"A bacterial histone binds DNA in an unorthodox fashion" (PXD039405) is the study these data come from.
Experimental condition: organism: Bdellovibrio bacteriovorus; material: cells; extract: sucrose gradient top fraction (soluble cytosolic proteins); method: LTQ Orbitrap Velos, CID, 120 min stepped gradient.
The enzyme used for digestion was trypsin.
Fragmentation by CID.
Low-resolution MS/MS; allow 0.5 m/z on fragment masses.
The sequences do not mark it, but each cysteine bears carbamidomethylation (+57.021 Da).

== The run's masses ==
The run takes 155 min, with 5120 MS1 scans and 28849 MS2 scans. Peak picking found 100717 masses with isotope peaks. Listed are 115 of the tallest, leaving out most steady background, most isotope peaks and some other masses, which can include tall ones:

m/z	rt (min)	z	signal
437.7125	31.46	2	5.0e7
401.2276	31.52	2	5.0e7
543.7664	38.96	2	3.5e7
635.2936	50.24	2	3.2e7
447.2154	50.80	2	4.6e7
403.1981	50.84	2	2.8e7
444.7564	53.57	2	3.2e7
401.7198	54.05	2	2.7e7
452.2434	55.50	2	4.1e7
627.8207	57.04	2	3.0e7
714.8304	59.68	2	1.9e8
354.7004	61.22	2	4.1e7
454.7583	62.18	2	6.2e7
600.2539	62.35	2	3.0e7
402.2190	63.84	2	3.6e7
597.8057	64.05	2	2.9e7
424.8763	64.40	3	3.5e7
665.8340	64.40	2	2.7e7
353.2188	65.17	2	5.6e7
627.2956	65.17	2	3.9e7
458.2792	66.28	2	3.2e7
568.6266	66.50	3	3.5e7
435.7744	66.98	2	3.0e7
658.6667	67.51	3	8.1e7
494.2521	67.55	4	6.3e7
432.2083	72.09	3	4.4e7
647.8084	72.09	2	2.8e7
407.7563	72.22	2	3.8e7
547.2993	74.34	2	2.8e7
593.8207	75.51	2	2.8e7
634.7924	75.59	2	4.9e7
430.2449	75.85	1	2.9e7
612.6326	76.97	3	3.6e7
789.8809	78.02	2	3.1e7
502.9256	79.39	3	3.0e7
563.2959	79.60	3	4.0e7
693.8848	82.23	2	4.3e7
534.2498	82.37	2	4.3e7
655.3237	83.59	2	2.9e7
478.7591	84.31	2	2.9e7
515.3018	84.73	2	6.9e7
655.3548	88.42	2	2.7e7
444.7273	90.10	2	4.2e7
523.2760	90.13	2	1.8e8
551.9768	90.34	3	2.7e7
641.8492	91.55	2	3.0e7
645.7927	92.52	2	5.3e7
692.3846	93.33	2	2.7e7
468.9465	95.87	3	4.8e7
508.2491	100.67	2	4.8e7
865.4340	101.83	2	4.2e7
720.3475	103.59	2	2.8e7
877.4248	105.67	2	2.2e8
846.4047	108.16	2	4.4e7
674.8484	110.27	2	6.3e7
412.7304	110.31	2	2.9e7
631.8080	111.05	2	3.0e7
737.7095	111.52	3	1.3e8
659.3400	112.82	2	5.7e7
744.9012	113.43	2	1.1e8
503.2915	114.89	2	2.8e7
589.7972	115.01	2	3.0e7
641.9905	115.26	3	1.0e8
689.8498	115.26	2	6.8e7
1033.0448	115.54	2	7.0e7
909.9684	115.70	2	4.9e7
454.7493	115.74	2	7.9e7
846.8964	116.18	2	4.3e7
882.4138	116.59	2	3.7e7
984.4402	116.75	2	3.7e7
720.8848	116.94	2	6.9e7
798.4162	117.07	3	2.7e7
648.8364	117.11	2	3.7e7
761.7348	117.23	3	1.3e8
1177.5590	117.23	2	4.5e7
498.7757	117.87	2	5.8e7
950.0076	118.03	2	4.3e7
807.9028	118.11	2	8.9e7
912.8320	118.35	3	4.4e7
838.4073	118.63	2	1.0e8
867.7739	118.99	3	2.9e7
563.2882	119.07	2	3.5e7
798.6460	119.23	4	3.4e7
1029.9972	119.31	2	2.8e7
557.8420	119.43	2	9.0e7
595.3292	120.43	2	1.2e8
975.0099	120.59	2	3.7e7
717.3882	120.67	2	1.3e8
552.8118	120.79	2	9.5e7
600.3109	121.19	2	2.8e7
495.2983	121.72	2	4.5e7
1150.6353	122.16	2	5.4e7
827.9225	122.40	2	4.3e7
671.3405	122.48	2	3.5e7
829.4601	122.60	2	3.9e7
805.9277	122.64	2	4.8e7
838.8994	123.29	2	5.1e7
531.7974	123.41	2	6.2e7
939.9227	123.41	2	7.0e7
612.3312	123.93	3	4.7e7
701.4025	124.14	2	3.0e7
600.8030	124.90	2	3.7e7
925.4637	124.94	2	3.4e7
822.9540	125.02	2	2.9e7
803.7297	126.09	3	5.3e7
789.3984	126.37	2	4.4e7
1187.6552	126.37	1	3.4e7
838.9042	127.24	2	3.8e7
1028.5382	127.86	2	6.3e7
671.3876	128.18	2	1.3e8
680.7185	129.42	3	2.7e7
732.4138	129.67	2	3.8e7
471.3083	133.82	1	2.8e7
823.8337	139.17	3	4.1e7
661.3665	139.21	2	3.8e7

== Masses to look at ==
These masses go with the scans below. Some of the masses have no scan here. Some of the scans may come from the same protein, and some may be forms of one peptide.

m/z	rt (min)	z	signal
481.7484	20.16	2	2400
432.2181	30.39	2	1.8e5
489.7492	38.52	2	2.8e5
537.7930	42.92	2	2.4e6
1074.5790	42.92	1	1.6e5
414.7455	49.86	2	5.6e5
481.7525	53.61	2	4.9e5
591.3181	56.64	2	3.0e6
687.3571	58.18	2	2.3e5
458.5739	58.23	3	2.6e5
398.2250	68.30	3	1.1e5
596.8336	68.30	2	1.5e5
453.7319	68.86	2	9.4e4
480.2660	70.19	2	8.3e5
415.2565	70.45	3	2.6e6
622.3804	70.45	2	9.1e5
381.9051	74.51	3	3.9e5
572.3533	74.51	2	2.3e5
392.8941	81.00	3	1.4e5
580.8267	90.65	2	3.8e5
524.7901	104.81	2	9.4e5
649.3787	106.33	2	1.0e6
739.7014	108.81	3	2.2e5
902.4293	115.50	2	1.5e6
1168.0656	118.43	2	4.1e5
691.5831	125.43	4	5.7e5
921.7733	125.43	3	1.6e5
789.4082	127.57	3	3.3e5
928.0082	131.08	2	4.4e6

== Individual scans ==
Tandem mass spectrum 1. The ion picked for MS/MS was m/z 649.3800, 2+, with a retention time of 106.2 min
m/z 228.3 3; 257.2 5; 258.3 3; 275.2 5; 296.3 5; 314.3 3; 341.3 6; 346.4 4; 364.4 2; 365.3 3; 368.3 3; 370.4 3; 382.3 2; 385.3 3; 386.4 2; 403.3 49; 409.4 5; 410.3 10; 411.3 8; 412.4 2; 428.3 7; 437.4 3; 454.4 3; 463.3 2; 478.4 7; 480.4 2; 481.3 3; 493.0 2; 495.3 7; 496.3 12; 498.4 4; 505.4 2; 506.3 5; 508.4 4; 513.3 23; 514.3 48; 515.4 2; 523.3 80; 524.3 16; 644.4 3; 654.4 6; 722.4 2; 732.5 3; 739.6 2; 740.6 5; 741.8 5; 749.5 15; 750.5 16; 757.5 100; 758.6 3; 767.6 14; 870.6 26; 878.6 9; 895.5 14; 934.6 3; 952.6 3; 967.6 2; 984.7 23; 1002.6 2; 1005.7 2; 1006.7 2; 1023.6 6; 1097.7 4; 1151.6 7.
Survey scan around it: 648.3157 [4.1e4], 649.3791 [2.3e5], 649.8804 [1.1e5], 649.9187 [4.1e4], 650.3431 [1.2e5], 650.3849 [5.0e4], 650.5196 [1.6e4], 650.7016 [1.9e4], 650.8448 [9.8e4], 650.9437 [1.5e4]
Candidate peptides:
1. EALNLLIQGAQK [very high, 99%]
Annotation: 275.2 (y(2)+), 346.4 (y(3)+), 403.3 (y(4)+), 644.4 (y(6)+), 757.5 (y(7)+), 870.6 (y(8)+), 984.7 (y(9)+), 493.0 (y(9)++), 1097.7 (y(10)+), 314.3 (b(3)+), 428.3 (b(4)+), 654.4 (b(6)+), 767.6 (b(7)+), 895.5 (b(8)+), 952.6 (b(9)+), 1023.6 (b(10)+), 257.2 (y(2)-H2O+), 385.3 (y(4)-H2O+), 514.3 (y(5)-NH3+), 740.6 (y(7)-NH3+), 967.6 (y(9)-NH3+), 296.3 (b(3)-H2O+), 410.3 (b(4)-H2O+), 523.3 (b(5)-H2O+), 749.5 (b(7)-H2O+), 750.5 (b(7)-NH3+), 878.6 (b(8)-NH3+), 934.6 (b(9)-H2O+), 1005.7 (b(10)-H2O+), 1006.7 (b(10)-NH3+), 513.3 (y(5)-H2O+ or a(5)+), 515.4 (y(5)-NH3+ iso1), 758.6 (y(7)+ iso1)

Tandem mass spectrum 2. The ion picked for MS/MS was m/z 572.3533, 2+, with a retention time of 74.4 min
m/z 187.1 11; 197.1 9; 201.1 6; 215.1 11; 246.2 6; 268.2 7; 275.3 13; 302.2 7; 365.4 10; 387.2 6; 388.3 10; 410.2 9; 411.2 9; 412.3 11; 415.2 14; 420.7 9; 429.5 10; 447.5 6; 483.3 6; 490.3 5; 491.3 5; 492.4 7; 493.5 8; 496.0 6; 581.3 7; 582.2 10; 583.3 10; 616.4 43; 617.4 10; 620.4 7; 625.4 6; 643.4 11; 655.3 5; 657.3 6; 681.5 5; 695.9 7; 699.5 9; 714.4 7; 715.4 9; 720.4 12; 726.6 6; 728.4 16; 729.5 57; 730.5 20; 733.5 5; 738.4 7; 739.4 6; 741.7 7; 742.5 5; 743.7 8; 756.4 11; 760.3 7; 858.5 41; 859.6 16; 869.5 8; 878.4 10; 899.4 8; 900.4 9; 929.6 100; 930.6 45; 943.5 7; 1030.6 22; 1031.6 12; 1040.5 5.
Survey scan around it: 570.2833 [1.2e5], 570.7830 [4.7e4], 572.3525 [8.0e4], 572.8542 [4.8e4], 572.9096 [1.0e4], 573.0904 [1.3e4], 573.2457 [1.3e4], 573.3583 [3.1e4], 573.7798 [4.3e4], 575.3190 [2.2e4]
Candidate peptides:
1. ITAEIDIIKK [very high, 99%]
Annotation: 275.3 (y(2)+), 388.3 (y(3)+), 616.4 (y(5)+), 729.5 (y(6)+), 365.4 (y(6)++), 858.5 (y(7)+), 929.6 (y(8)+), 1030.6 (y(9)+), 215.1 (b(2)+), 415.2 (b(4)+), 643.4 (b(6)+), 756.4 (b(7)+), 869.5 (b(8)+), 483.3 (y(4)-H2O+), 420.7 (y(7)-H2O++), 197.1 (b(2)-H2O+), 268.2 (b(3)-H2O+), 625.4 (b(6)-H2O+), 738.4 (b(7)-H2O+), 187.1 (a(2)+), 387.2 (a(4)+), 728.4 (a(7)+), 617.4 (y(5)+ iso1), 730.5 (y(6)+ iso1), 859.6 (y(7)+ iso1), 930.6 (y(8)+ iso1), 1031.6 (y(9)+ iso1)

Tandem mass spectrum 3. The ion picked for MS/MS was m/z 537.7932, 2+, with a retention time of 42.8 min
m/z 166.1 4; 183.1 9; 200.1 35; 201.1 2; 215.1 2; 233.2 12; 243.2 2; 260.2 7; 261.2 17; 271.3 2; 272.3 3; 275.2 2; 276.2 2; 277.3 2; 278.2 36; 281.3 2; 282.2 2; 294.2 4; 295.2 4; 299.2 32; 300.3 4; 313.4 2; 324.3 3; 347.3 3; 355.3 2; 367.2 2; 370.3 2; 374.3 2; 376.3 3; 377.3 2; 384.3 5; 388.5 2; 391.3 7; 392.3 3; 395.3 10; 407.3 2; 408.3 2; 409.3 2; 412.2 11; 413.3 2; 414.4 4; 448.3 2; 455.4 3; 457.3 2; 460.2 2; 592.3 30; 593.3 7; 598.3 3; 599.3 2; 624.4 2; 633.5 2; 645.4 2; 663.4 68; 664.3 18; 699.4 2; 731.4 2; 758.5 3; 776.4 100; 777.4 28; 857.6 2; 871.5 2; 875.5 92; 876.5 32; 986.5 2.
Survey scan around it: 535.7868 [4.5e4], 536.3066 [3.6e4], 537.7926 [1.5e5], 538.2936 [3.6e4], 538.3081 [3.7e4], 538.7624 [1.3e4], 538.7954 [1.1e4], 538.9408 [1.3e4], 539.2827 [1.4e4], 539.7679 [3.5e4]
Candidate peptides:
1. AQVLADTTAGK [very high, 99%]
Annotation: 275.2 (y(3)+), 376.3 (y(4)+), 592.3 (y(6)+), 663.4 (y(7)+), 776.4 (y(8)+), 875.5 (y(9)+), 200.1 (b(2)+), 299.2 (b(3)+), 412.2 (b(4)+), 598.3 (b(6)+), 699.4 (b(7)+), 871.5 (b(9)+), 460.2 (y(5)-NH3+), 645.4 (y(7)-H2O+), 758.5 (y(8)-H2O+), 857.6 (y(9)-H2O+), 986.5 (y(10)-NH3+), 183.1 (b(2)-NH3+), 281.3 (b(3)-H2O+), 282.2 (b(3)-NH3+), 395.3 (b(4)-NH3+), 271.3 (a(3)+), 384.3 (a(4)+), 413.3 (b(4)+ iso1), 593.3 (y(6)+ iso1), 664.3 (y(7)+ iso1), 777.4 (y(8)+ iso1), 876.5 (y(9)+ iso1)

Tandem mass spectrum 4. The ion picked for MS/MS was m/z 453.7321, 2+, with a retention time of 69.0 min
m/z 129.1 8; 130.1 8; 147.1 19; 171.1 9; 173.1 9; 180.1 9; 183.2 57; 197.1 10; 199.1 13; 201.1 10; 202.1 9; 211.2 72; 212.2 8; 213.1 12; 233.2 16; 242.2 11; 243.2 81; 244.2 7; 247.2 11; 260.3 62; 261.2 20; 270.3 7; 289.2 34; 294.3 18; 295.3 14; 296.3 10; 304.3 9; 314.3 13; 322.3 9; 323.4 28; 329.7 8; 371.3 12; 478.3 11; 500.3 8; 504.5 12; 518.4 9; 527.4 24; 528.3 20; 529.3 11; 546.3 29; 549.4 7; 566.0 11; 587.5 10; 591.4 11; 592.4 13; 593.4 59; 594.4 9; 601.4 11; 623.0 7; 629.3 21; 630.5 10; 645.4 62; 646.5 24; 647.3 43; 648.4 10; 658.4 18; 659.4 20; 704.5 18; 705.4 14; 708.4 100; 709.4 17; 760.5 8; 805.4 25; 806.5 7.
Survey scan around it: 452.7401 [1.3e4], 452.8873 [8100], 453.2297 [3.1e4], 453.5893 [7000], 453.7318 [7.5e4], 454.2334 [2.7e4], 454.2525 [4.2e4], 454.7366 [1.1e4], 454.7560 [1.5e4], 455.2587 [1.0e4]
Candidate peptides:
1. TPDGFEIK [very high, 99%]
Annotation: 147.1 (y(1)+), 260.3 (y(2)+), 593.4 (y(5)+), 708.4 (y(6)+), 805.4 (y(7)+), 199.1 (b(2)+), 314.3 (b(3)+), 647.3 (b(6)+), 760.5 (b(7)+), 129.1 (y(1)-H2O+), 242.2 (y(2)-H2O+), 243.2 (y(2)-NH3+), 500.3 (b(5)-H2O+), 629.3 (b(6)-H2O+), 171.1 (a(2)+), 371.3 (y(3)-H2O+ or b(4)+), 518.4 (b(5)+ or y(4)-H2O+), 594.4 (y(5)+ iso1), 630.5 (b(6)-H2O+ iso1), 648.4 (b(6)+ iso1), 709.4 (y(6)+ iso1), 806.5 (y(7)+ iso1)

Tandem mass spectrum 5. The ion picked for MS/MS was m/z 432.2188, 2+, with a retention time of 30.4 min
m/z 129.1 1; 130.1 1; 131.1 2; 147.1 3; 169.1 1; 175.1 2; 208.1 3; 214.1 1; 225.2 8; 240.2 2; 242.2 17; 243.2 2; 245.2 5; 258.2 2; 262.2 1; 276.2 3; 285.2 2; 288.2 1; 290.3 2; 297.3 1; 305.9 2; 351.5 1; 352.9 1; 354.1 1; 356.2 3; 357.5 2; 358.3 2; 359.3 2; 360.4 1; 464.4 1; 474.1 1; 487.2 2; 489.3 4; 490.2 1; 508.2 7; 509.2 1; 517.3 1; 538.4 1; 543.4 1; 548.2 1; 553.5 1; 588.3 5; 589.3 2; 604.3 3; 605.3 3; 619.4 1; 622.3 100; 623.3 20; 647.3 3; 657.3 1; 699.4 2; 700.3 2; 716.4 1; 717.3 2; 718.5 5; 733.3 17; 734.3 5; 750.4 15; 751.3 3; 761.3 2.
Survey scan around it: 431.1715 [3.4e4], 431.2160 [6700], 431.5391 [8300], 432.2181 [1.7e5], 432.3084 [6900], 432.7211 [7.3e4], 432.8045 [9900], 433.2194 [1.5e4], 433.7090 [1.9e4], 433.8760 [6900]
Candidate peptides:
1. LQNMTEK [very high, 99%]
Annotation: 147.1 (y(1)+), 276.2 (y(2)+), 508.2 (y(4)+), 622.3 (y(5)+), 750.4 (y(6)+), 242.2 (b(2)+), 356.2 (b(3)+), 588.3 (b(5)+), 604.3 (y(5)-H2O+), 605.3 (y(5)-NH3+), 733.3 (y(6)-NH3+), 225.2 (b(2)-NH3+), 509.2 (y(4)+ iso1), 589.3 (b(5)+ iso1), 623.3 (y(5)+ iso1), 734.3 (y(6)-NH3+ iso1), 751.3 (y(6)+ iso1)

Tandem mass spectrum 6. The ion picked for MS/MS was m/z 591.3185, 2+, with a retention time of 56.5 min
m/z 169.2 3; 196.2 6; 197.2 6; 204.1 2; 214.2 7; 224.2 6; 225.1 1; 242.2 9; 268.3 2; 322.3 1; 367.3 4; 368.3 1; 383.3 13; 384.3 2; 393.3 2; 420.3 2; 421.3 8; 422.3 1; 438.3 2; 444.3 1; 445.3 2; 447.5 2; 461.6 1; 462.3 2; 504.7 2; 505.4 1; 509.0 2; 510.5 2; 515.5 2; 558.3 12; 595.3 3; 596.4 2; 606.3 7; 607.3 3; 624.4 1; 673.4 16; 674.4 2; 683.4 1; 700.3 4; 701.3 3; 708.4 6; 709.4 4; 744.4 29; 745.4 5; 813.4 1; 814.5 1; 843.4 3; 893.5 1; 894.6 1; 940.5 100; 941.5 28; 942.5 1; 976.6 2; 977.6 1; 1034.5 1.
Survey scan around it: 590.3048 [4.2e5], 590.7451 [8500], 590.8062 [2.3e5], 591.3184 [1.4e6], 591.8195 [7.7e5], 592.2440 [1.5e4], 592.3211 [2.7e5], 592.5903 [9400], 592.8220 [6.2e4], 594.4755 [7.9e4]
Candidate peptides:
1. QIPVADPNATR [very high, 99%]
Annotation: 558.3 (y(5)+), 673.4 (y(6)+), 744.4 (y(7)+), 843.4 (y(8)+), 940.5 (y(9)+), 242.2 (b(2)+), 438.3 (b(4)+), 624.4 (b(6)+), 224.2 (b(2)-H2O+), 421.3 (b(4)-NH3+), 606.3 (b(6)-H2O+), 214.2 (a(2)+), 422.3 (b(4)-NH3+ iso1), 674.4 (y(6)+ iso1), 745.4 (y(7)+ iso1), 941.5 (y(9)+ iso1)

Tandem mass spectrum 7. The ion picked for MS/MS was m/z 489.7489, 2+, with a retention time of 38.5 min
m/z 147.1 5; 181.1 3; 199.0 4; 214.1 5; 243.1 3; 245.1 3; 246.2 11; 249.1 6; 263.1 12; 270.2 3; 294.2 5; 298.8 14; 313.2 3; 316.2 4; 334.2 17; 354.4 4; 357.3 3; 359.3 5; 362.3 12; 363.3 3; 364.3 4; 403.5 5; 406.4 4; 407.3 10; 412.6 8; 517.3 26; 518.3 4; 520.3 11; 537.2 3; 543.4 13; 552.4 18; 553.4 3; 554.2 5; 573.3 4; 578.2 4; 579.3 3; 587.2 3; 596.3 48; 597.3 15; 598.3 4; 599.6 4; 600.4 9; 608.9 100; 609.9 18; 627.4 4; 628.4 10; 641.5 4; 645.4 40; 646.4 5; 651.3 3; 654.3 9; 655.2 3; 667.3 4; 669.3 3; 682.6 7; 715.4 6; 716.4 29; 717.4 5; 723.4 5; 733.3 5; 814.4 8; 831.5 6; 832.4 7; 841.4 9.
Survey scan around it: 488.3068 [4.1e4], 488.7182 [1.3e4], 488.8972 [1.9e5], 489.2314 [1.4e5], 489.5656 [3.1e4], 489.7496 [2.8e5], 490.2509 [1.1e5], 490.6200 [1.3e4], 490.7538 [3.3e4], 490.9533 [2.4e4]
Candidate peptides:
1. M[Oxidation]DAQSAIVK [very high, 99%]
Annotation: 147.1 (y(1)+), 246.2 (y(2)+), 359.3 (y(3)+), 517.3 (y(5)+), 645.4 (y(6)+), 716.4 (y(7)+), 831.5 (y(8)+), 263.1 (b(2)+), 334.2 (b(3)+), 733.3 (b(7)+), 832.4 (b(8)+), 627.4 (y(6)-H2O+), 628.4 (y(6)-NH3+), 407.3 (y(8)-H2O++), 245.1 (b(2)-H2O+), 715.4 (b(7)-H2O+), 518.3 (y(5)+ iso1), 646.4 (y(6)+ iso1), 717.4 (y(7)+ iso1)

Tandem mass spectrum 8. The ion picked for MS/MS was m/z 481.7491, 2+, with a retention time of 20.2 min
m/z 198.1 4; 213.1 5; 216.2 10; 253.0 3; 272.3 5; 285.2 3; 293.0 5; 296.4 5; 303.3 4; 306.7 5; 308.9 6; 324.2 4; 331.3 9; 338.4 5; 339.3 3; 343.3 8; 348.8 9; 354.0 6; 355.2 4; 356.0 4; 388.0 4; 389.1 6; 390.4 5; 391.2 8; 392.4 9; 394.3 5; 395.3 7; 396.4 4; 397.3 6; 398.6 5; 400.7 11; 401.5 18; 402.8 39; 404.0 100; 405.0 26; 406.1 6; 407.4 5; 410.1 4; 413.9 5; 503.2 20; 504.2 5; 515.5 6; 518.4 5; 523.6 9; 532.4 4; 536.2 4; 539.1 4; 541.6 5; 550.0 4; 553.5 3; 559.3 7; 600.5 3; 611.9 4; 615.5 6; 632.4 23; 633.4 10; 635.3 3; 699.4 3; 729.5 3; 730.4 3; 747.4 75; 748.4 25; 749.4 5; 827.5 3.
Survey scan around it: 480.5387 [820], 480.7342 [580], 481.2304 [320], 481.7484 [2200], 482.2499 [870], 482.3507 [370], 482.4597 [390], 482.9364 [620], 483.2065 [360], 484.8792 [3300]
Candidate peptides:
1. SKDEVTQR [very high, 99%]
Annotation: 404.0 (y(3)+), 503.2 (y(4)+), 632.4 (y(5)+), 747.4 (y(6)+), 216.2 (b(2)+), 331.3 (b(3)+), 559.3 (b(5)+), 285.2 (y(2)-H2O+), 198.1 (b(2)-H2O+), 405.0 (y(3)+ iso1), 504.2 (y(4)+ iso1), 633.4 (y(5)+ iso1), 748.4 (y(6)+ iso1)

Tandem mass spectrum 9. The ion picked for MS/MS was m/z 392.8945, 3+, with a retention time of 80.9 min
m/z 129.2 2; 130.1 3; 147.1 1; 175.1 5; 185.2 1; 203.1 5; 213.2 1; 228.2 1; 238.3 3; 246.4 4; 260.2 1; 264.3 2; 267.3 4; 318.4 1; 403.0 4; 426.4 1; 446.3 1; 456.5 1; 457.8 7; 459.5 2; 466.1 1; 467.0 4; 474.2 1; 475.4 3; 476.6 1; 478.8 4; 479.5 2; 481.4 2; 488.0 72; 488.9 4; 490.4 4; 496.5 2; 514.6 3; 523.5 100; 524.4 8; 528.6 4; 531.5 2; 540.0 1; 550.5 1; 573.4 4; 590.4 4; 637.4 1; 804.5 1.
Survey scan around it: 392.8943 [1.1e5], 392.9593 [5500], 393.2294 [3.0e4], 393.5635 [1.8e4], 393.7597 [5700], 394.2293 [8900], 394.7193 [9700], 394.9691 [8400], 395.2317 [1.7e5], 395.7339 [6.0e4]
Candidate peptides:
1. MAGLTLDSLKK [very high, 99%]
Annotation: 475.4 (y(4)+), 590.4 (y(5)+), 403.0 (y(7)++), 459.5 (y(8)++), 488.0 (y(9)++), 523.5 (y(10)++), 203.1 (b(2)+), 130.1 (y(1)-NH3+), 573.4 (y(5)-NH3+), 478.8 (y(9)-H2O++), 175.1 (a(2)+)

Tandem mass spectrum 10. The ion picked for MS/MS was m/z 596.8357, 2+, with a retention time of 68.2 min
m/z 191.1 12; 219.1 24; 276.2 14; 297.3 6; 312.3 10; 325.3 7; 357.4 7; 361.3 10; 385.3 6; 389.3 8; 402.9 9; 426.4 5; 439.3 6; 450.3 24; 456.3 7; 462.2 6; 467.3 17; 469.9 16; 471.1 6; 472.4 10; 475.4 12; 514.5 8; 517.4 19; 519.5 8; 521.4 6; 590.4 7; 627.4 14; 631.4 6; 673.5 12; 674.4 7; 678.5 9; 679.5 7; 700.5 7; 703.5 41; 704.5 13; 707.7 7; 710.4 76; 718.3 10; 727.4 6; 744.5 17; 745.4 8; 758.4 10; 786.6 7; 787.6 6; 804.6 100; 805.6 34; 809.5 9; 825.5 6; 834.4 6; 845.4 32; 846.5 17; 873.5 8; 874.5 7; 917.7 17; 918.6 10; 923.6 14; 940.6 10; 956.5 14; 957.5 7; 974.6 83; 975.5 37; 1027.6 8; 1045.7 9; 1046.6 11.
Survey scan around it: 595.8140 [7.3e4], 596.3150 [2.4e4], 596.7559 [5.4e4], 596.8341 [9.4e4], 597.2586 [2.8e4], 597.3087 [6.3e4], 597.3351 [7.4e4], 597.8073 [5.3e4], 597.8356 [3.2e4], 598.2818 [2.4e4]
Against scan 9, this peptide measures about 16.00 Da heavier. Recurring here: that scan's y(4)+, y(5)+ and y(7)++. Moved by the same mass: scan 9's b(2)+ to 219.1.
Candidate peptides:
1. M[Oxidation]AGLTLDSLKK [very high, 99%]
Annotation: 475.4 (y(4)+), 590.4 (y(5)+), 703.5 (y(6)+), 804.6 (y(7)+), 402.9 (y(7)++), 917.7 (y(8)+), 974.6 (y(9)+), 1045.7 (y(10)+), 219.1 (b(2)+), 276.2 (b(3)+), 389.3 (b(4)+), 718.3 (b(7)+), 1046.6 (b(10)+), 786.6 (y(7)-H2O+), 1027.6 (y(10)-H2O+), 472.4 (b(5)-H2O+), 700.5 (b(7)-H2O+), 191.1 (a(2)+), 361.3 (a(4)+), 704.5 (y(6)+ iso1), 805.6 (y(7)+ iso1), 975.5 (y(9)+ iso1)

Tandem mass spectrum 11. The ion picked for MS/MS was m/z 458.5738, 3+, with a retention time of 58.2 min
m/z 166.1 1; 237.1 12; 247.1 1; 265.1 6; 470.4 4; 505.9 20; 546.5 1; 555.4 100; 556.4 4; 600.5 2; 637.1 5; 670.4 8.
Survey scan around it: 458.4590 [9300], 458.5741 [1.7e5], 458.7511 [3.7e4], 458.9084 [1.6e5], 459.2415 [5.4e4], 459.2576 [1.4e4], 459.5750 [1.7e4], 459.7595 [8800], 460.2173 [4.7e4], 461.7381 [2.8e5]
Candidate peptides:
1. TYVAGTSYDLRK [high, 90%]
Annotation: 470.4 (y(8)++), 505.9 (y(9)++), 555.4 (y(10)++), 637.1 (y(11)++), 265.1 (b(2)+), 237.1 (a(2)+)

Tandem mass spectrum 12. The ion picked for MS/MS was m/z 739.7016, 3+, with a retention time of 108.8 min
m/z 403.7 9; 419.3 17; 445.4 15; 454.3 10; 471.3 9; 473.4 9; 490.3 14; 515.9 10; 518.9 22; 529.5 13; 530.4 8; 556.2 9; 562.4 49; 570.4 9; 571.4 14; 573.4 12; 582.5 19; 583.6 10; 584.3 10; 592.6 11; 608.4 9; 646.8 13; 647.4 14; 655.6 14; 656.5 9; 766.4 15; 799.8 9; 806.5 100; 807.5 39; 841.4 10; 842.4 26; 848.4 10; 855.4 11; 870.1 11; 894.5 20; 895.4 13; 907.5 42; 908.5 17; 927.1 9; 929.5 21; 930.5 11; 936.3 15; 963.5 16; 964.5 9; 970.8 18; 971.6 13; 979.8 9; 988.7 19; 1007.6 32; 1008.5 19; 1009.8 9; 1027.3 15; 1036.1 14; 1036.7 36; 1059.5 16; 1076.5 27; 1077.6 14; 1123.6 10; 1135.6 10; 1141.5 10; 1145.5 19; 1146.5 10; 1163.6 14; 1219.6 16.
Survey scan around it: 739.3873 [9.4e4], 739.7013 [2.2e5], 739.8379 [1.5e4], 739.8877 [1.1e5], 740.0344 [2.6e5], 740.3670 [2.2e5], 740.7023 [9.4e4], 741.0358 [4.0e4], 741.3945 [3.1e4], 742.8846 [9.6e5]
Candidate peptides:
1. LSGRIDAESFSM[Oxidation]TPTFNSLK [very high, 99%]
Annotation: 608.4 (y(5)+), 806.5 (y(7)+), 907.5 (y(8)+), 1141.5 (y(10)+), 571.4 (y(10)++), 842.4 (b(8)+), 929.5 (b(9)+), 1076.5 (b(10)+), 1163.6 (b(11)+), 582.5 (b(11)++), 1036.1 (b(19)++), 562.4 (y(10)-H2O++), 927.1 (b(17)-H2O++), 807.5 (y(7)+ iso1), 908.5 (y(8)+ iso1), 930.5 (b(9)+ iso1), 1077.6 (b(10)+ iso1)

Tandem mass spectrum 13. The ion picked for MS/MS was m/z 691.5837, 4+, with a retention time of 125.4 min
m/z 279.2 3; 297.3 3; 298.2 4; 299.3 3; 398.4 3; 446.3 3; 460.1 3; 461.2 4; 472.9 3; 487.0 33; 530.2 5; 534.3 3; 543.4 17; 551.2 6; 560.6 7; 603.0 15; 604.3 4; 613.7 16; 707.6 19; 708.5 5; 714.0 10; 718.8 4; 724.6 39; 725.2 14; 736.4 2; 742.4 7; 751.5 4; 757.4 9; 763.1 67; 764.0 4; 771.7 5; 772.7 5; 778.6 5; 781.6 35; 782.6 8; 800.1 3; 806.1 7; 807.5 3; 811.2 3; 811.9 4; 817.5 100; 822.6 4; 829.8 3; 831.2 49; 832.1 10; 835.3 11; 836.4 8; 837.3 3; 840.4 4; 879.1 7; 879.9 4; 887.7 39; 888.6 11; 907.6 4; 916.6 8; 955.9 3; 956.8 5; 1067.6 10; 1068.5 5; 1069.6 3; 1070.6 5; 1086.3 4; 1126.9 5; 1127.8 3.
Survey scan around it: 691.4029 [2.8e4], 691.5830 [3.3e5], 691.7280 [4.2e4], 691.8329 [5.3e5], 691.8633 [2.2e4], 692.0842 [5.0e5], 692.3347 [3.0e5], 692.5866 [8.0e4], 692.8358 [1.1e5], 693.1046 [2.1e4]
Candidate peptides:
1. QWYDLFHIVNDAGHCENGLYALK [very high, 99%]
Annotation: 778.6 (y(7)+), 907.6 (y(8)+), 1067.6 (y(9)+), 603.0 (y(10)++), 781.6 (y(14)++), 831.2 (y(15)++), 887.7 (y(16)++), 763.1 (y(20)+++), 817.5 (y(21)+++), 461.2 (b(3)-NH3+), 835.3 (b(6)-H2O+), 543.4 (b(8)-H2O++), 707.6 (b(11)-H2O++), 613.7 (b(15)-H2O+++), 724.6 (y(13)++ or y(19)+++), 757.4 (b(19)+++ or y(20)-NH3+++), 1068.5 (y(9)+ iso1)

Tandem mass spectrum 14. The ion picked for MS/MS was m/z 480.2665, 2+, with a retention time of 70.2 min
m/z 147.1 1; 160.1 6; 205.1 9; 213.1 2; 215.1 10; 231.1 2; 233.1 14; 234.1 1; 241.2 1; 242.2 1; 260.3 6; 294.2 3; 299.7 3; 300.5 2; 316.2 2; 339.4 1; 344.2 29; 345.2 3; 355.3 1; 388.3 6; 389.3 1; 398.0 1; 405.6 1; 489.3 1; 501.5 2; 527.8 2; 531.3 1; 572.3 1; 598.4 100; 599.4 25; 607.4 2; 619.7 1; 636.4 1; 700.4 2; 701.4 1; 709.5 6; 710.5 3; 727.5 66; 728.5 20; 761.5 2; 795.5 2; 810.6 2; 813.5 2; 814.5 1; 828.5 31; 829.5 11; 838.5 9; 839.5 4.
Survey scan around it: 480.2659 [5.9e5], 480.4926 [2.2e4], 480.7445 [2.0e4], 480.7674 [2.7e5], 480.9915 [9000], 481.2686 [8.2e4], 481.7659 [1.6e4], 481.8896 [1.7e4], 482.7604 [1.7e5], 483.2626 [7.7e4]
Candidate peptides:
1. MTEPIQIK [very high, 99%]
Annotation: 260.3 (y(2)+), 388.3 (y(3)+), 501.5 (y(4)+), 598.4 (y(5)+), 299.7 (y(5)++), 727.5 (y(6)+), 828.5 (y(7)+), 233.1 (b(2)+), 572.3 (b(5)+), 700.4 (b(6)+), 813.5 (b(7)+), 709.5 (y(6)-H2O+), 810.6 (y(7)-H2O+), 215.1 (b(2)-H2O+), 344.2 (b(3)-H2O+), 205.1 (a(2)+), 389.3 (y(3)+ iso1), 599.4 (y(5)+ iso1), 728.5 (y(6)+ iso1), 814.5 (b(7)+ iso1), 829.5 (y(7)+ iso1)

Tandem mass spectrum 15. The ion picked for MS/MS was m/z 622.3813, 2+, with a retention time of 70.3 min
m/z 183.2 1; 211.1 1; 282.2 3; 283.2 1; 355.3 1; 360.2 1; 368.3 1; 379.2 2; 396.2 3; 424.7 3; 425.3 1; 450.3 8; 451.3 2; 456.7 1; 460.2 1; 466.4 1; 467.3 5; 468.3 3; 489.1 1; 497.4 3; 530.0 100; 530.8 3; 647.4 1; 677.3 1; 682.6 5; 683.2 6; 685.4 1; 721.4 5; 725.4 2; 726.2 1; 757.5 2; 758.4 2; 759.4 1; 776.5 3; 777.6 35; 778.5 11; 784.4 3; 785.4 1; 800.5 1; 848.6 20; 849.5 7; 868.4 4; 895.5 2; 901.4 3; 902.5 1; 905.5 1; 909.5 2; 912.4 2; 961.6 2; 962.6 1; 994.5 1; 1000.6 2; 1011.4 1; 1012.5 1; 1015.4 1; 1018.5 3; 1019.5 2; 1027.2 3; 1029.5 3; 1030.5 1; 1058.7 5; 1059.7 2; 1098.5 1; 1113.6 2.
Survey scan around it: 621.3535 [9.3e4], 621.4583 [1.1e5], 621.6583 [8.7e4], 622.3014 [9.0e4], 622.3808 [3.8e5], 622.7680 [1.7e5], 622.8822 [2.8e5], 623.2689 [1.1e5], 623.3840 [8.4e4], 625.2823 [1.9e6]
Candidate peptides:
1. ANPIAPVIIHAK [very high, 99%]
Annotation: 468.3 (y(4)+), 777.6 (y(7)+), 848.6 (y(8)+), 1058.7 (y(10)+), 530.0 (y(10)++), 396.2 (b(4)+), 467.3 (b(5)+), 776.5 (b(8)+), 758.4 (b(8)-H2O+), 450.3 (b(5)-NH3+ or y(4)-H2O+), 778.5 (y(7)+ iso1), 849.5 (y(8)+ iso1), 1059.7 (y(10)+ iso1)

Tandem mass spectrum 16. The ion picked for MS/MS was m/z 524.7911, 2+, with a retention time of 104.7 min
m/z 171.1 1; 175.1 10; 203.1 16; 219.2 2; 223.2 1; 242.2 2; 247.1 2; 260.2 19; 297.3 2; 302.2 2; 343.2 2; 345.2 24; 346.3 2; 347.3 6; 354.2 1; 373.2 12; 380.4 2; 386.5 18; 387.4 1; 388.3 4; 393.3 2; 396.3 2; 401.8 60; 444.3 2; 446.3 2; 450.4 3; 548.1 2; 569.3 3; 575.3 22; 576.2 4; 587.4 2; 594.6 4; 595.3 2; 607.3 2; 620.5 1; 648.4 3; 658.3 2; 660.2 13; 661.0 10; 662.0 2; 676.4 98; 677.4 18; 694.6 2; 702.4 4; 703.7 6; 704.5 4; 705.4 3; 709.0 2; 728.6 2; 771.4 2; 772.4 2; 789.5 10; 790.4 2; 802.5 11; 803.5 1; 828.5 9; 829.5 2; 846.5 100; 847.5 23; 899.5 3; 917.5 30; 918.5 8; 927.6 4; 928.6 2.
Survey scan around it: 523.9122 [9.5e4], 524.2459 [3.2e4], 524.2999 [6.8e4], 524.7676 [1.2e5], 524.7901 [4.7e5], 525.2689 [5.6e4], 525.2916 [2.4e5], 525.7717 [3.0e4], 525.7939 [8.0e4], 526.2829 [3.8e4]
Candidate peptides:
1. MAGLTLDSLK [very high, 99%]
Annotation: 347.3 (y(3)+), 575.3 (y(5)+), 676.4 (y(6)+), 789.5 (y(7)+), 846.5 (y(8)+), 917.5 (y(9)+), 203.1 (b(2)+), 373.2 (b(4)+), 702.4 (b(7)+), 444.3 (y(4)-H2O+), 828.5 (y(8)-H2O+), 899.5 (y(9)-H2O+), 569.3 (b(6)-H2O+), 175.1 (a(2)+), 345.2 (a(4)+), 446.3 (a(5)+), 260.2 (y(2)+ or b(3)+), 576.2 (y(5)+ iso1), 677.4 (y(6)+ iso1), 790.4 (y(7)+ iso1), 847.5 (y(8)+ iso1), 918.5 (y(9)+ iso1)

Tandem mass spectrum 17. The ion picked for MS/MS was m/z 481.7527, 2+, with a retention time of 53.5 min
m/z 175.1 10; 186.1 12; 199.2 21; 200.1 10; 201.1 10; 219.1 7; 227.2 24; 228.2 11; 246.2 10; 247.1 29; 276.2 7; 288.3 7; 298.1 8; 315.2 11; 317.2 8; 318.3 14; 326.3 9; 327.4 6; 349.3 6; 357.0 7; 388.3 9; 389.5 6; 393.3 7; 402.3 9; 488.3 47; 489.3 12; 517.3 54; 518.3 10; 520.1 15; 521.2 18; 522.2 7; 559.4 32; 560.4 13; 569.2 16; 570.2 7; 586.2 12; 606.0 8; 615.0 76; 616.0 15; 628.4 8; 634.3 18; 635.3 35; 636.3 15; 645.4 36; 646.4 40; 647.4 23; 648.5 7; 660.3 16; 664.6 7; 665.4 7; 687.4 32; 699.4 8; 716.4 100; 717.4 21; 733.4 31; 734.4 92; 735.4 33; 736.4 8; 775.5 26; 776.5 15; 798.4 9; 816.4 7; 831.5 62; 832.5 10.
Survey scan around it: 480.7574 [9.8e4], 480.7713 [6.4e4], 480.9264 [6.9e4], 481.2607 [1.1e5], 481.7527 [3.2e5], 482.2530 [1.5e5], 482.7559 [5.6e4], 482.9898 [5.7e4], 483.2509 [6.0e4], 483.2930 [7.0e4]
Relative to scan 7, the neutral mass is about 15.99 Da lighter. The peaks in common include scan 7's y(2)+, y(5)+, y(6)+, y(7)+ and y(8)+. Moved by the same mass: scan 7's b(2)+ to 247.1, b(3)+ to 318.3, b(8)+ to 816.4.
Candidate peptides:
1. MDAQSAIVK [very high, 99%]
Annotation: 246.2 (y(2)+), 517.3 (y(5)+), 645.4 (y(6)+), 716.4 (y(7)+), 831.5 (y(8)+), 247.1 (b(2)+), 318.3 (b(3)+), 816.4 (b(8)+), 628.4 (y(6)-NH3+), 586.2 (b(6)-H2O+), 798.4 (b(8)-H2O+), 219.1 (a(2)+), 699.4 (y(7)-NH3+ or b(7)-H2O+), 518.3 (y(5)+ iso1), 832.5 (y(8)+ iso1)

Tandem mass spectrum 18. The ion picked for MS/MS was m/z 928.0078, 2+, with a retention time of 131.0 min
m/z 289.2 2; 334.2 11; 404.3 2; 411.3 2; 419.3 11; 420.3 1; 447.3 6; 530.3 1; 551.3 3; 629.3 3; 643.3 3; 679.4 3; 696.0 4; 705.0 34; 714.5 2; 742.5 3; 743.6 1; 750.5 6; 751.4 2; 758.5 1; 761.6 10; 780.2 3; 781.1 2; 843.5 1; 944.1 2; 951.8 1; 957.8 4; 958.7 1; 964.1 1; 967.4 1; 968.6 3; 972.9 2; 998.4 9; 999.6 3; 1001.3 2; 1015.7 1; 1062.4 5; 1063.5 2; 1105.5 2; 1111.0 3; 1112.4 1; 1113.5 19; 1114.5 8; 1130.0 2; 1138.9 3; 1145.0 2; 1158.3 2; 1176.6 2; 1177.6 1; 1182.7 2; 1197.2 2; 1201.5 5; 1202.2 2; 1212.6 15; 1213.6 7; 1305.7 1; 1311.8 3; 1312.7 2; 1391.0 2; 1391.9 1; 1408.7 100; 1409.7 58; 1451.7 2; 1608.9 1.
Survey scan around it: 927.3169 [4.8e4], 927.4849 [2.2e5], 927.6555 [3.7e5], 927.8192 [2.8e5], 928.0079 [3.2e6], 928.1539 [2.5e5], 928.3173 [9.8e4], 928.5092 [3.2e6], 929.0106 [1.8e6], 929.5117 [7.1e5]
Candidate peptides:
1. LGYIPVVDTFAQFGVTK [very high, 99%]
Annotation: 404.3 (y(4)+), 551.3 (y(5)+), 679.4 (y(6)+), 750.5 (y(7)+), 998.4 (y(9)+), 1113.5 (y(10)+), 1212.6 (y(11)+), 1311.8 (y(12)+), 1408.7 (y(13)+), 705.0 (y(13)++), 761.6 (y(14)++), 334.2 (b(3)+), 447.3 (b(4)+), 643.3 (b(6)+), 742.5 (b(7)+), 1176.6 (b(11)+), 696.0 (y(13)-H2O++), 419.3 (a(4)+), 743.6 (b(7)+ iso1), 751.4 (y(7)+ iso1), 999.6 (y(9)+ iso1), 1114.5 (y(10)+ iso1), 1177.6 (b(11)+ iso1), 1213.6 (y(11)+ iso1), 1312.7 (y(12)+ iso1), 1409.7 (y(13)+ iso1)

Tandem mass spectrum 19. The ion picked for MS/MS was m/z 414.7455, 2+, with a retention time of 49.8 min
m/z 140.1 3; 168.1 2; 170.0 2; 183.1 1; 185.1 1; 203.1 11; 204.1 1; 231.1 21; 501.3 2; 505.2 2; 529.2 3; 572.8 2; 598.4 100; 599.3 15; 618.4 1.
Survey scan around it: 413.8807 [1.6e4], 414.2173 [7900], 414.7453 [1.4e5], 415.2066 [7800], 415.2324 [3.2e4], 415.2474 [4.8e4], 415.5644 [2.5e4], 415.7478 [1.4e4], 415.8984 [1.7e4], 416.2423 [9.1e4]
Candidate peptides:
1. TEPIQIK [high, 90%]
Annotation: 598.4 (y(5)+), 231.1 (b(2)+), 203.1 (a(2)+), 599.3 (y(5)+ iso1)

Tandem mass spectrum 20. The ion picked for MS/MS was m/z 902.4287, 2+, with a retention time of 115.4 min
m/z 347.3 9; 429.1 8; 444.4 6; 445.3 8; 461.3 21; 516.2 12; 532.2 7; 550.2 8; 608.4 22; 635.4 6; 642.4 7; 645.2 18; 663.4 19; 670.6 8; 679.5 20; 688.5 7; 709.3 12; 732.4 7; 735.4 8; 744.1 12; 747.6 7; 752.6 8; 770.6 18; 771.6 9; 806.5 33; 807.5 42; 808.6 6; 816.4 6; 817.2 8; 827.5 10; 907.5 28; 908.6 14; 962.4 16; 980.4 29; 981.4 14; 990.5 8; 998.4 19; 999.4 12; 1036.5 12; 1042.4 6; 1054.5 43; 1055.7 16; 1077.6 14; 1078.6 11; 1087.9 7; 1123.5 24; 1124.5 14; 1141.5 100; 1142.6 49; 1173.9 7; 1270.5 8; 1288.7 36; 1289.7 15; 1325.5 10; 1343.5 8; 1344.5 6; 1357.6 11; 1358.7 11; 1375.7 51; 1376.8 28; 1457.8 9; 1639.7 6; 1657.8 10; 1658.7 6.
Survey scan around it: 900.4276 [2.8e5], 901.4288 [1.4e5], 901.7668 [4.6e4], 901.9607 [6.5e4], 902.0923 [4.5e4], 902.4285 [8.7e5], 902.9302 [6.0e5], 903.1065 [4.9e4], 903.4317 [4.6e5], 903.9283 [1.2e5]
Compared with scan 12, the neutral mass is about 413.24 Da lighter. Shared peaks include that scan's y(5)+, y(7)+, y(8)+ and y(10)+. Moved by the same mass: scan 12's b(9)+ to 516.2 (b(5)+ here), b(10)+ to 663.4 (b(6)+ here).
Candidate peptides:
1. IDAESFSM[Oxidation]TPTFNSLK [very high, 99%]
Annotation: 347.3 (y(3)+), 461.3 (y(4)+), 608.4 (y(5)+), 709.3 (y(6)+), 806.5 (y(7)+), 907.5 (y(8)+), 1054.5 (y(9)+), 1141.5 (y(10)+), 1288.7 (y(11)+), 1375.7 (y(12)+), 688.5 (y(12)++), 516.2 (b(5)+), 663.4 (b(6)+), 998.4 (b(9)+), 1343.5 (b(12)+), 1457.8 (b(13)+), 1657.8 (b(15)+), 444.4 (y(4)-NH3+), 445.3 (y(8)-H2O++), 1036.5 (y(9)-H2O+), 1123.5 (y(10)-H2O+), 1270.5 (y(11)-H2O+), 1357.6 (y(12)-H2O+), 679.5 (y(12)-H2O++), 744.1 (y(13)-H2O++), 732.4 (b(7)-H2O+), 980.4 (b(9)-H2O+), 1077.6 (b(10)-H2O+), 1325.5 (b(12)-H2O+), 1639.7 (b(15)-H2O+), 635.4 (a(6)+), 645.2 (y(11)++ or b(6)-H2O+), 908.6 (y(8)+ iso1), 981.4 (b(9)-H2O+ iso1), 999.4 (b(9)+ iso1), 1055.7 (y(9)+ iso1), 1078.6 (b(10)-H2O+ iso1), 1142.6 (y(10)+ iso1), 1289.7 (y(11)+ iso1), 1344.5 (b(12)+ iso1), 1358.7 (y(12)-H2O+ iso1), 1376.8 (y(12)+ iso1), 1658.7 (b(15)+ iso1)

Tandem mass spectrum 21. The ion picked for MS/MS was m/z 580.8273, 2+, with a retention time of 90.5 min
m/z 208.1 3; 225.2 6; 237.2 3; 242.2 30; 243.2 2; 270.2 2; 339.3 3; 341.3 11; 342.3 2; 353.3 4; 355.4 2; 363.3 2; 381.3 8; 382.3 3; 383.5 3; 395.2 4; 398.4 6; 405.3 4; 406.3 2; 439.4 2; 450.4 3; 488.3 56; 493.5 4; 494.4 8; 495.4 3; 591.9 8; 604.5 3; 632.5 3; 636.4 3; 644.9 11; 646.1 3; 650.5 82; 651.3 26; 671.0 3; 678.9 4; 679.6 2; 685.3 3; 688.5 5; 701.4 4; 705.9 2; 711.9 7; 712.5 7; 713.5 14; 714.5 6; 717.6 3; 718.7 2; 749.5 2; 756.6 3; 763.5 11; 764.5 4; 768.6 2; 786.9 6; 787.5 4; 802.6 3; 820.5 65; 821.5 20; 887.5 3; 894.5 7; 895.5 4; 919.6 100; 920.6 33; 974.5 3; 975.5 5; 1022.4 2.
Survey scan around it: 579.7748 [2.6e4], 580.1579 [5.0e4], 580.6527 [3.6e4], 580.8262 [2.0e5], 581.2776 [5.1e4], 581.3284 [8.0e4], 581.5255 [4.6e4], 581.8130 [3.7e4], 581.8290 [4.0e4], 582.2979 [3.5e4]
Candidate peptides:
1. IQVGISSAMVR [very high, 99%]
Annotation: 405.3 (y(3)+), 650.5 (y(6)+), 763.5 (y(7)+), 820.5 (y(8)+), 919.6 (y(9)+), 242.2 (b(2)+), 341.3 (b(3)+), 398.4 (b(4)+), 756.6 (b(8)+), 887.5 (b(9)+), 225.2 (b(2)-NH3+), 381.3 (b(4)-NH3+), 493.5 (b(5)-H2O+), 494.4 (b(5)-NH3+), 495.4 (b(5)-NH3+ iso1), 651.3 (y(6)+ iso1), 764.5 (y(7)+ iso1), 821.5 (y(8)+ iso1), 920.6 (y(9)+ iso1)

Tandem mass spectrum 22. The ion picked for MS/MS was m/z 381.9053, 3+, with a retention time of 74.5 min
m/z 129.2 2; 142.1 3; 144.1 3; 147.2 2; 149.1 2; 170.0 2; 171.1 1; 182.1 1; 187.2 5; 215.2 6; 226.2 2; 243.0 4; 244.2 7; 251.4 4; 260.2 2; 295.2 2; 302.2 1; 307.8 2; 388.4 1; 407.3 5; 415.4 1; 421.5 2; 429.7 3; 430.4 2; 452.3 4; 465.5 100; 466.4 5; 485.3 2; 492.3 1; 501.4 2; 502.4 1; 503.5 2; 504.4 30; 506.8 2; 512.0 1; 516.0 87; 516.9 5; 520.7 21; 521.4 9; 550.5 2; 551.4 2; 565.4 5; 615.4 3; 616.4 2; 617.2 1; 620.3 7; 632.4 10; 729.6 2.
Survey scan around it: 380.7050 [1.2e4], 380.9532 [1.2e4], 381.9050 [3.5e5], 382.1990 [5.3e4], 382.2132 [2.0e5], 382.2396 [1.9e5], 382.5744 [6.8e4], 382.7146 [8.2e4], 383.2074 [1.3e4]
Candidate peptides:
1. ITAEIDIIKK [very high, 99%]
Annotation: 501.4 (y(4)+), 251.4 (y(4)++), 729.6 (y(6)+), 429.7 (y(7)++), 465.5 (y(8)++), 516.0 (y(9)++), 215.2 (b(2)+), 187.2 (a(2)+), 502.4 (y(4)+ iso1)

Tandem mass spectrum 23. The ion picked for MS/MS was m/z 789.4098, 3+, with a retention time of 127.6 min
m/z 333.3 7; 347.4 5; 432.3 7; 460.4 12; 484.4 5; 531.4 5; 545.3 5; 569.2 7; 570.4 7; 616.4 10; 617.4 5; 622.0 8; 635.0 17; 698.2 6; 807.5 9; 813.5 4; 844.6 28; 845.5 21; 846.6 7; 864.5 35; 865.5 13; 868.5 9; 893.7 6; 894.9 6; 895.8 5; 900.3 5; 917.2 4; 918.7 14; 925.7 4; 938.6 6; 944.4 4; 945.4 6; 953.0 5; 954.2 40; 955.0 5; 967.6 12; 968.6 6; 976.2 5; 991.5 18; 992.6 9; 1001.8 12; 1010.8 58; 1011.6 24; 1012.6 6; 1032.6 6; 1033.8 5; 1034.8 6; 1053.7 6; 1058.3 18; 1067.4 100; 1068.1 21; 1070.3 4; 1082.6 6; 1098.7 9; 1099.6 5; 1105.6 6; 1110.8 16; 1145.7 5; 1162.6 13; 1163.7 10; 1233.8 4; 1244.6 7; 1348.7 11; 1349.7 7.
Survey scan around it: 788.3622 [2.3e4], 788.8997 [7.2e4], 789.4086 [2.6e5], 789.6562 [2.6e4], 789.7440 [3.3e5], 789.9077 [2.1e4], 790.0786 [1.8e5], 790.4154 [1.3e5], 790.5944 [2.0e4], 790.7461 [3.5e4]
Candidate peptides:
1. RIPICDIVDGESFGEFALISK [very high, 99%]
Annotation: 347.4 (y(3)+), 460.4 (y(4)+), 531.4 (y(5)+), 807.5 (y(7)+), 864.5 (y(8)+), 1011.6 (y(9)+), 1098.7 (y(10)+), 1105.6 (y(20)++), 868.5 (b(7)+), 967.6 (b(8)+), 484.4 (b(8)++), 1082.6 (b(9)+), 570.4 (b(10)++), 635.0 (b(11)++), 918.7 (b(16)++), 954.2 (b(17)++), 1010.8 (b(18)++), 1067.4 (b(19)++), 1110.8 (b(20)++), 991.5 (y(18)-H2O++), 1001.8 (b(18)-H2O++), 1058.3 (b(19)-H2O++), 865.5 (y(8)+ iso1), 968.6 (b(8)+ iso1), 1012.6 (y(9)+ iso1), 1099.6 (y(10)+ iso1)

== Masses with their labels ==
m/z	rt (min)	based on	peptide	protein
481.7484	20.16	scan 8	SKDEVTQR	Uncharacterized protein (Q6MLT1)
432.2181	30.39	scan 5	LQNMTEK	Hyperpolarization-activated, cyclic nucleotide-gated K (Q6MJQ6)
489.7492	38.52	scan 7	M[Oxidation]DAQSAIVK	Hyperpolarization-activated, cyclic nucleotide-gated K (Q6MJQ6)
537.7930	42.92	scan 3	AQVLADTTAGK	Transketolase-like pyrimidine-binding domain-containing protein (Q6MHR5)
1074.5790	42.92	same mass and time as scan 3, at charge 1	AQVLADTTAGK	Transketolase-like pyrimidine-binding domain-containing protein (Q6MHR5)
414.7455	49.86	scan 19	TEPIQIK	Transketolase-like pyrimidine-binding domain-containing protein (Q6MHR5)
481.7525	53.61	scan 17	MDAQSAIVK	Hyperpolarization-activated, cyclic nucleotide-gated K (Q6MJQ6)
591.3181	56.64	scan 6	QIPVADPNATR	Transketolase-like pyrimidine-binding domain-containing protein (Q6MHR5)
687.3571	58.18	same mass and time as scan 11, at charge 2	TYVAGTSYDLRK	Transketolase-like pyrimidine-binding domain-containing protein (Q6MHR5)
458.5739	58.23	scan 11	TYVAGTSYDLRK	Transketolase-like pyrimidine-binding domain-containing protein (Q6MHR5)
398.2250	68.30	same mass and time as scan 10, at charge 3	M[Oxidation]AGLTLDSLKK	Transketolase-like pyrimidine-binding domain-containing protein (Q6MHR5)
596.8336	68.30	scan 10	M[Oxidation]AGLTLDSLKK	Transketolase-like pyrimidine-binding domain-containing protein (Q6MHR5)
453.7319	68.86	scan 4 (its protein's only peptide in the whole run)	TPDGFEIK	Anthranilate synthase component II (Q6MR65) (rests on one peptide)
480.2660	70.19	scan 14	MTEPIQIK	Transketolase-like pyrimidine-binding domain-containing protein (Q6MHR5)
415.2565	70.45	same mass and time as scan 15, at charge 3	ANPIAPVIIHAK	Transketolase-like pyrimidine-binding domain-containing protein (Q6MHR5)
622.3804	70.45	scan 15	ANPIAPVIIHAK	Transketolase-like pyrimidine-binding domain-containing protein (Q6MHR5)
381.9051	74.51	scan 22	ITAEIDIIKK	Uncharacterized protein (Q6MLT1)
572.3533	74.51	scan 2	ITAEIDIIKK	Uncharacterized protein (Q6MLT1)
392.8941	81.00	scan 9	MAGLTLDSLKK	Transketolase-like pyrimidine-binding domain-containing protein (Q6MHR5)
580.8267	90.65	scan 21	IQVGISSAMVR	Transketolase-like pyrimidine-binding domain-containing protein (Q6MHR5)
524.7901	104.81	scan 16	MAGLTLDSLK	Transketolase-like pyrimidine-binding domain-containing protein (Q6MHR5)
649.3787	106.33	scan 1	EALNLLIQGAQK	Uncharacterized protein (Q6MLT1)
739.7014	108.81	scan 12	LSGRIDAESFSM[Oxidation]TPTFNSLK	Transketolase-like pyrimidine-binding domain-containing protein (Q6MHR5)
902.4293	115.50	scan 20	IDAESFSM[Oxidation]TPTFNSLK	Transketolase-like pyrimidine-binding domain-containing protein (Q6MHR5)
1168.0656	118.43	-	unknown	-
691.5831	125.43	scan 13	QWYDLFHIVNDAGHCENGLYALK	Transketolase-like pyrimidine-binding domain-containing protein (Q6MHR5)
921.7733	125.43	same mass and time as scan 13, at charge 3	QWYDLFHIVNDAGHCENGLYALK	Transketolase-like pyrimidine-binding domain-containing protein (Q6MHR5)
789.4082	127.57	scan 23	RIPICDIVDGESFGEFALISK	Hyperpolarization-activated, cyclic nucleotide-gated K (Q6MJQ6)
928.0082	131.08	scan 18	LGYIPVVDTFAQFGVTK	Transketolase-like pyrimidine-binding domain-containing protein (Q6MHR5)

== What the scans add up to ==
- Scans 1, 2, 8 and 22: 3 peptides of Uncharacterized protein (Bd1924, Q6MLT1). These scans cover residues 55-74 and 103-112 of its 125 residues.
- Scans 3, 6, 9, 10, 11, 12, 13, 14, 15, 16, 18, 19, 20 and 21: 13 peptides of Transketolase-like pyrimidine-binding domain-containing protein (Bd3475, Q6MHR5). These scans cover residues 1-8, 32-42, 88-110, 115-125, 220-239, 270-281, 352-362, 414-430 and 525-547 of its 677 residues.
- Scans 5, 7, 17 and 23: 3 peptides of Hyperpolarization-activated, cyclic nucleotide-gated K (Bd2713, Q6MJQ6). These scans cover residues 1-9, 47-67 and 112-118 of its 130 residues.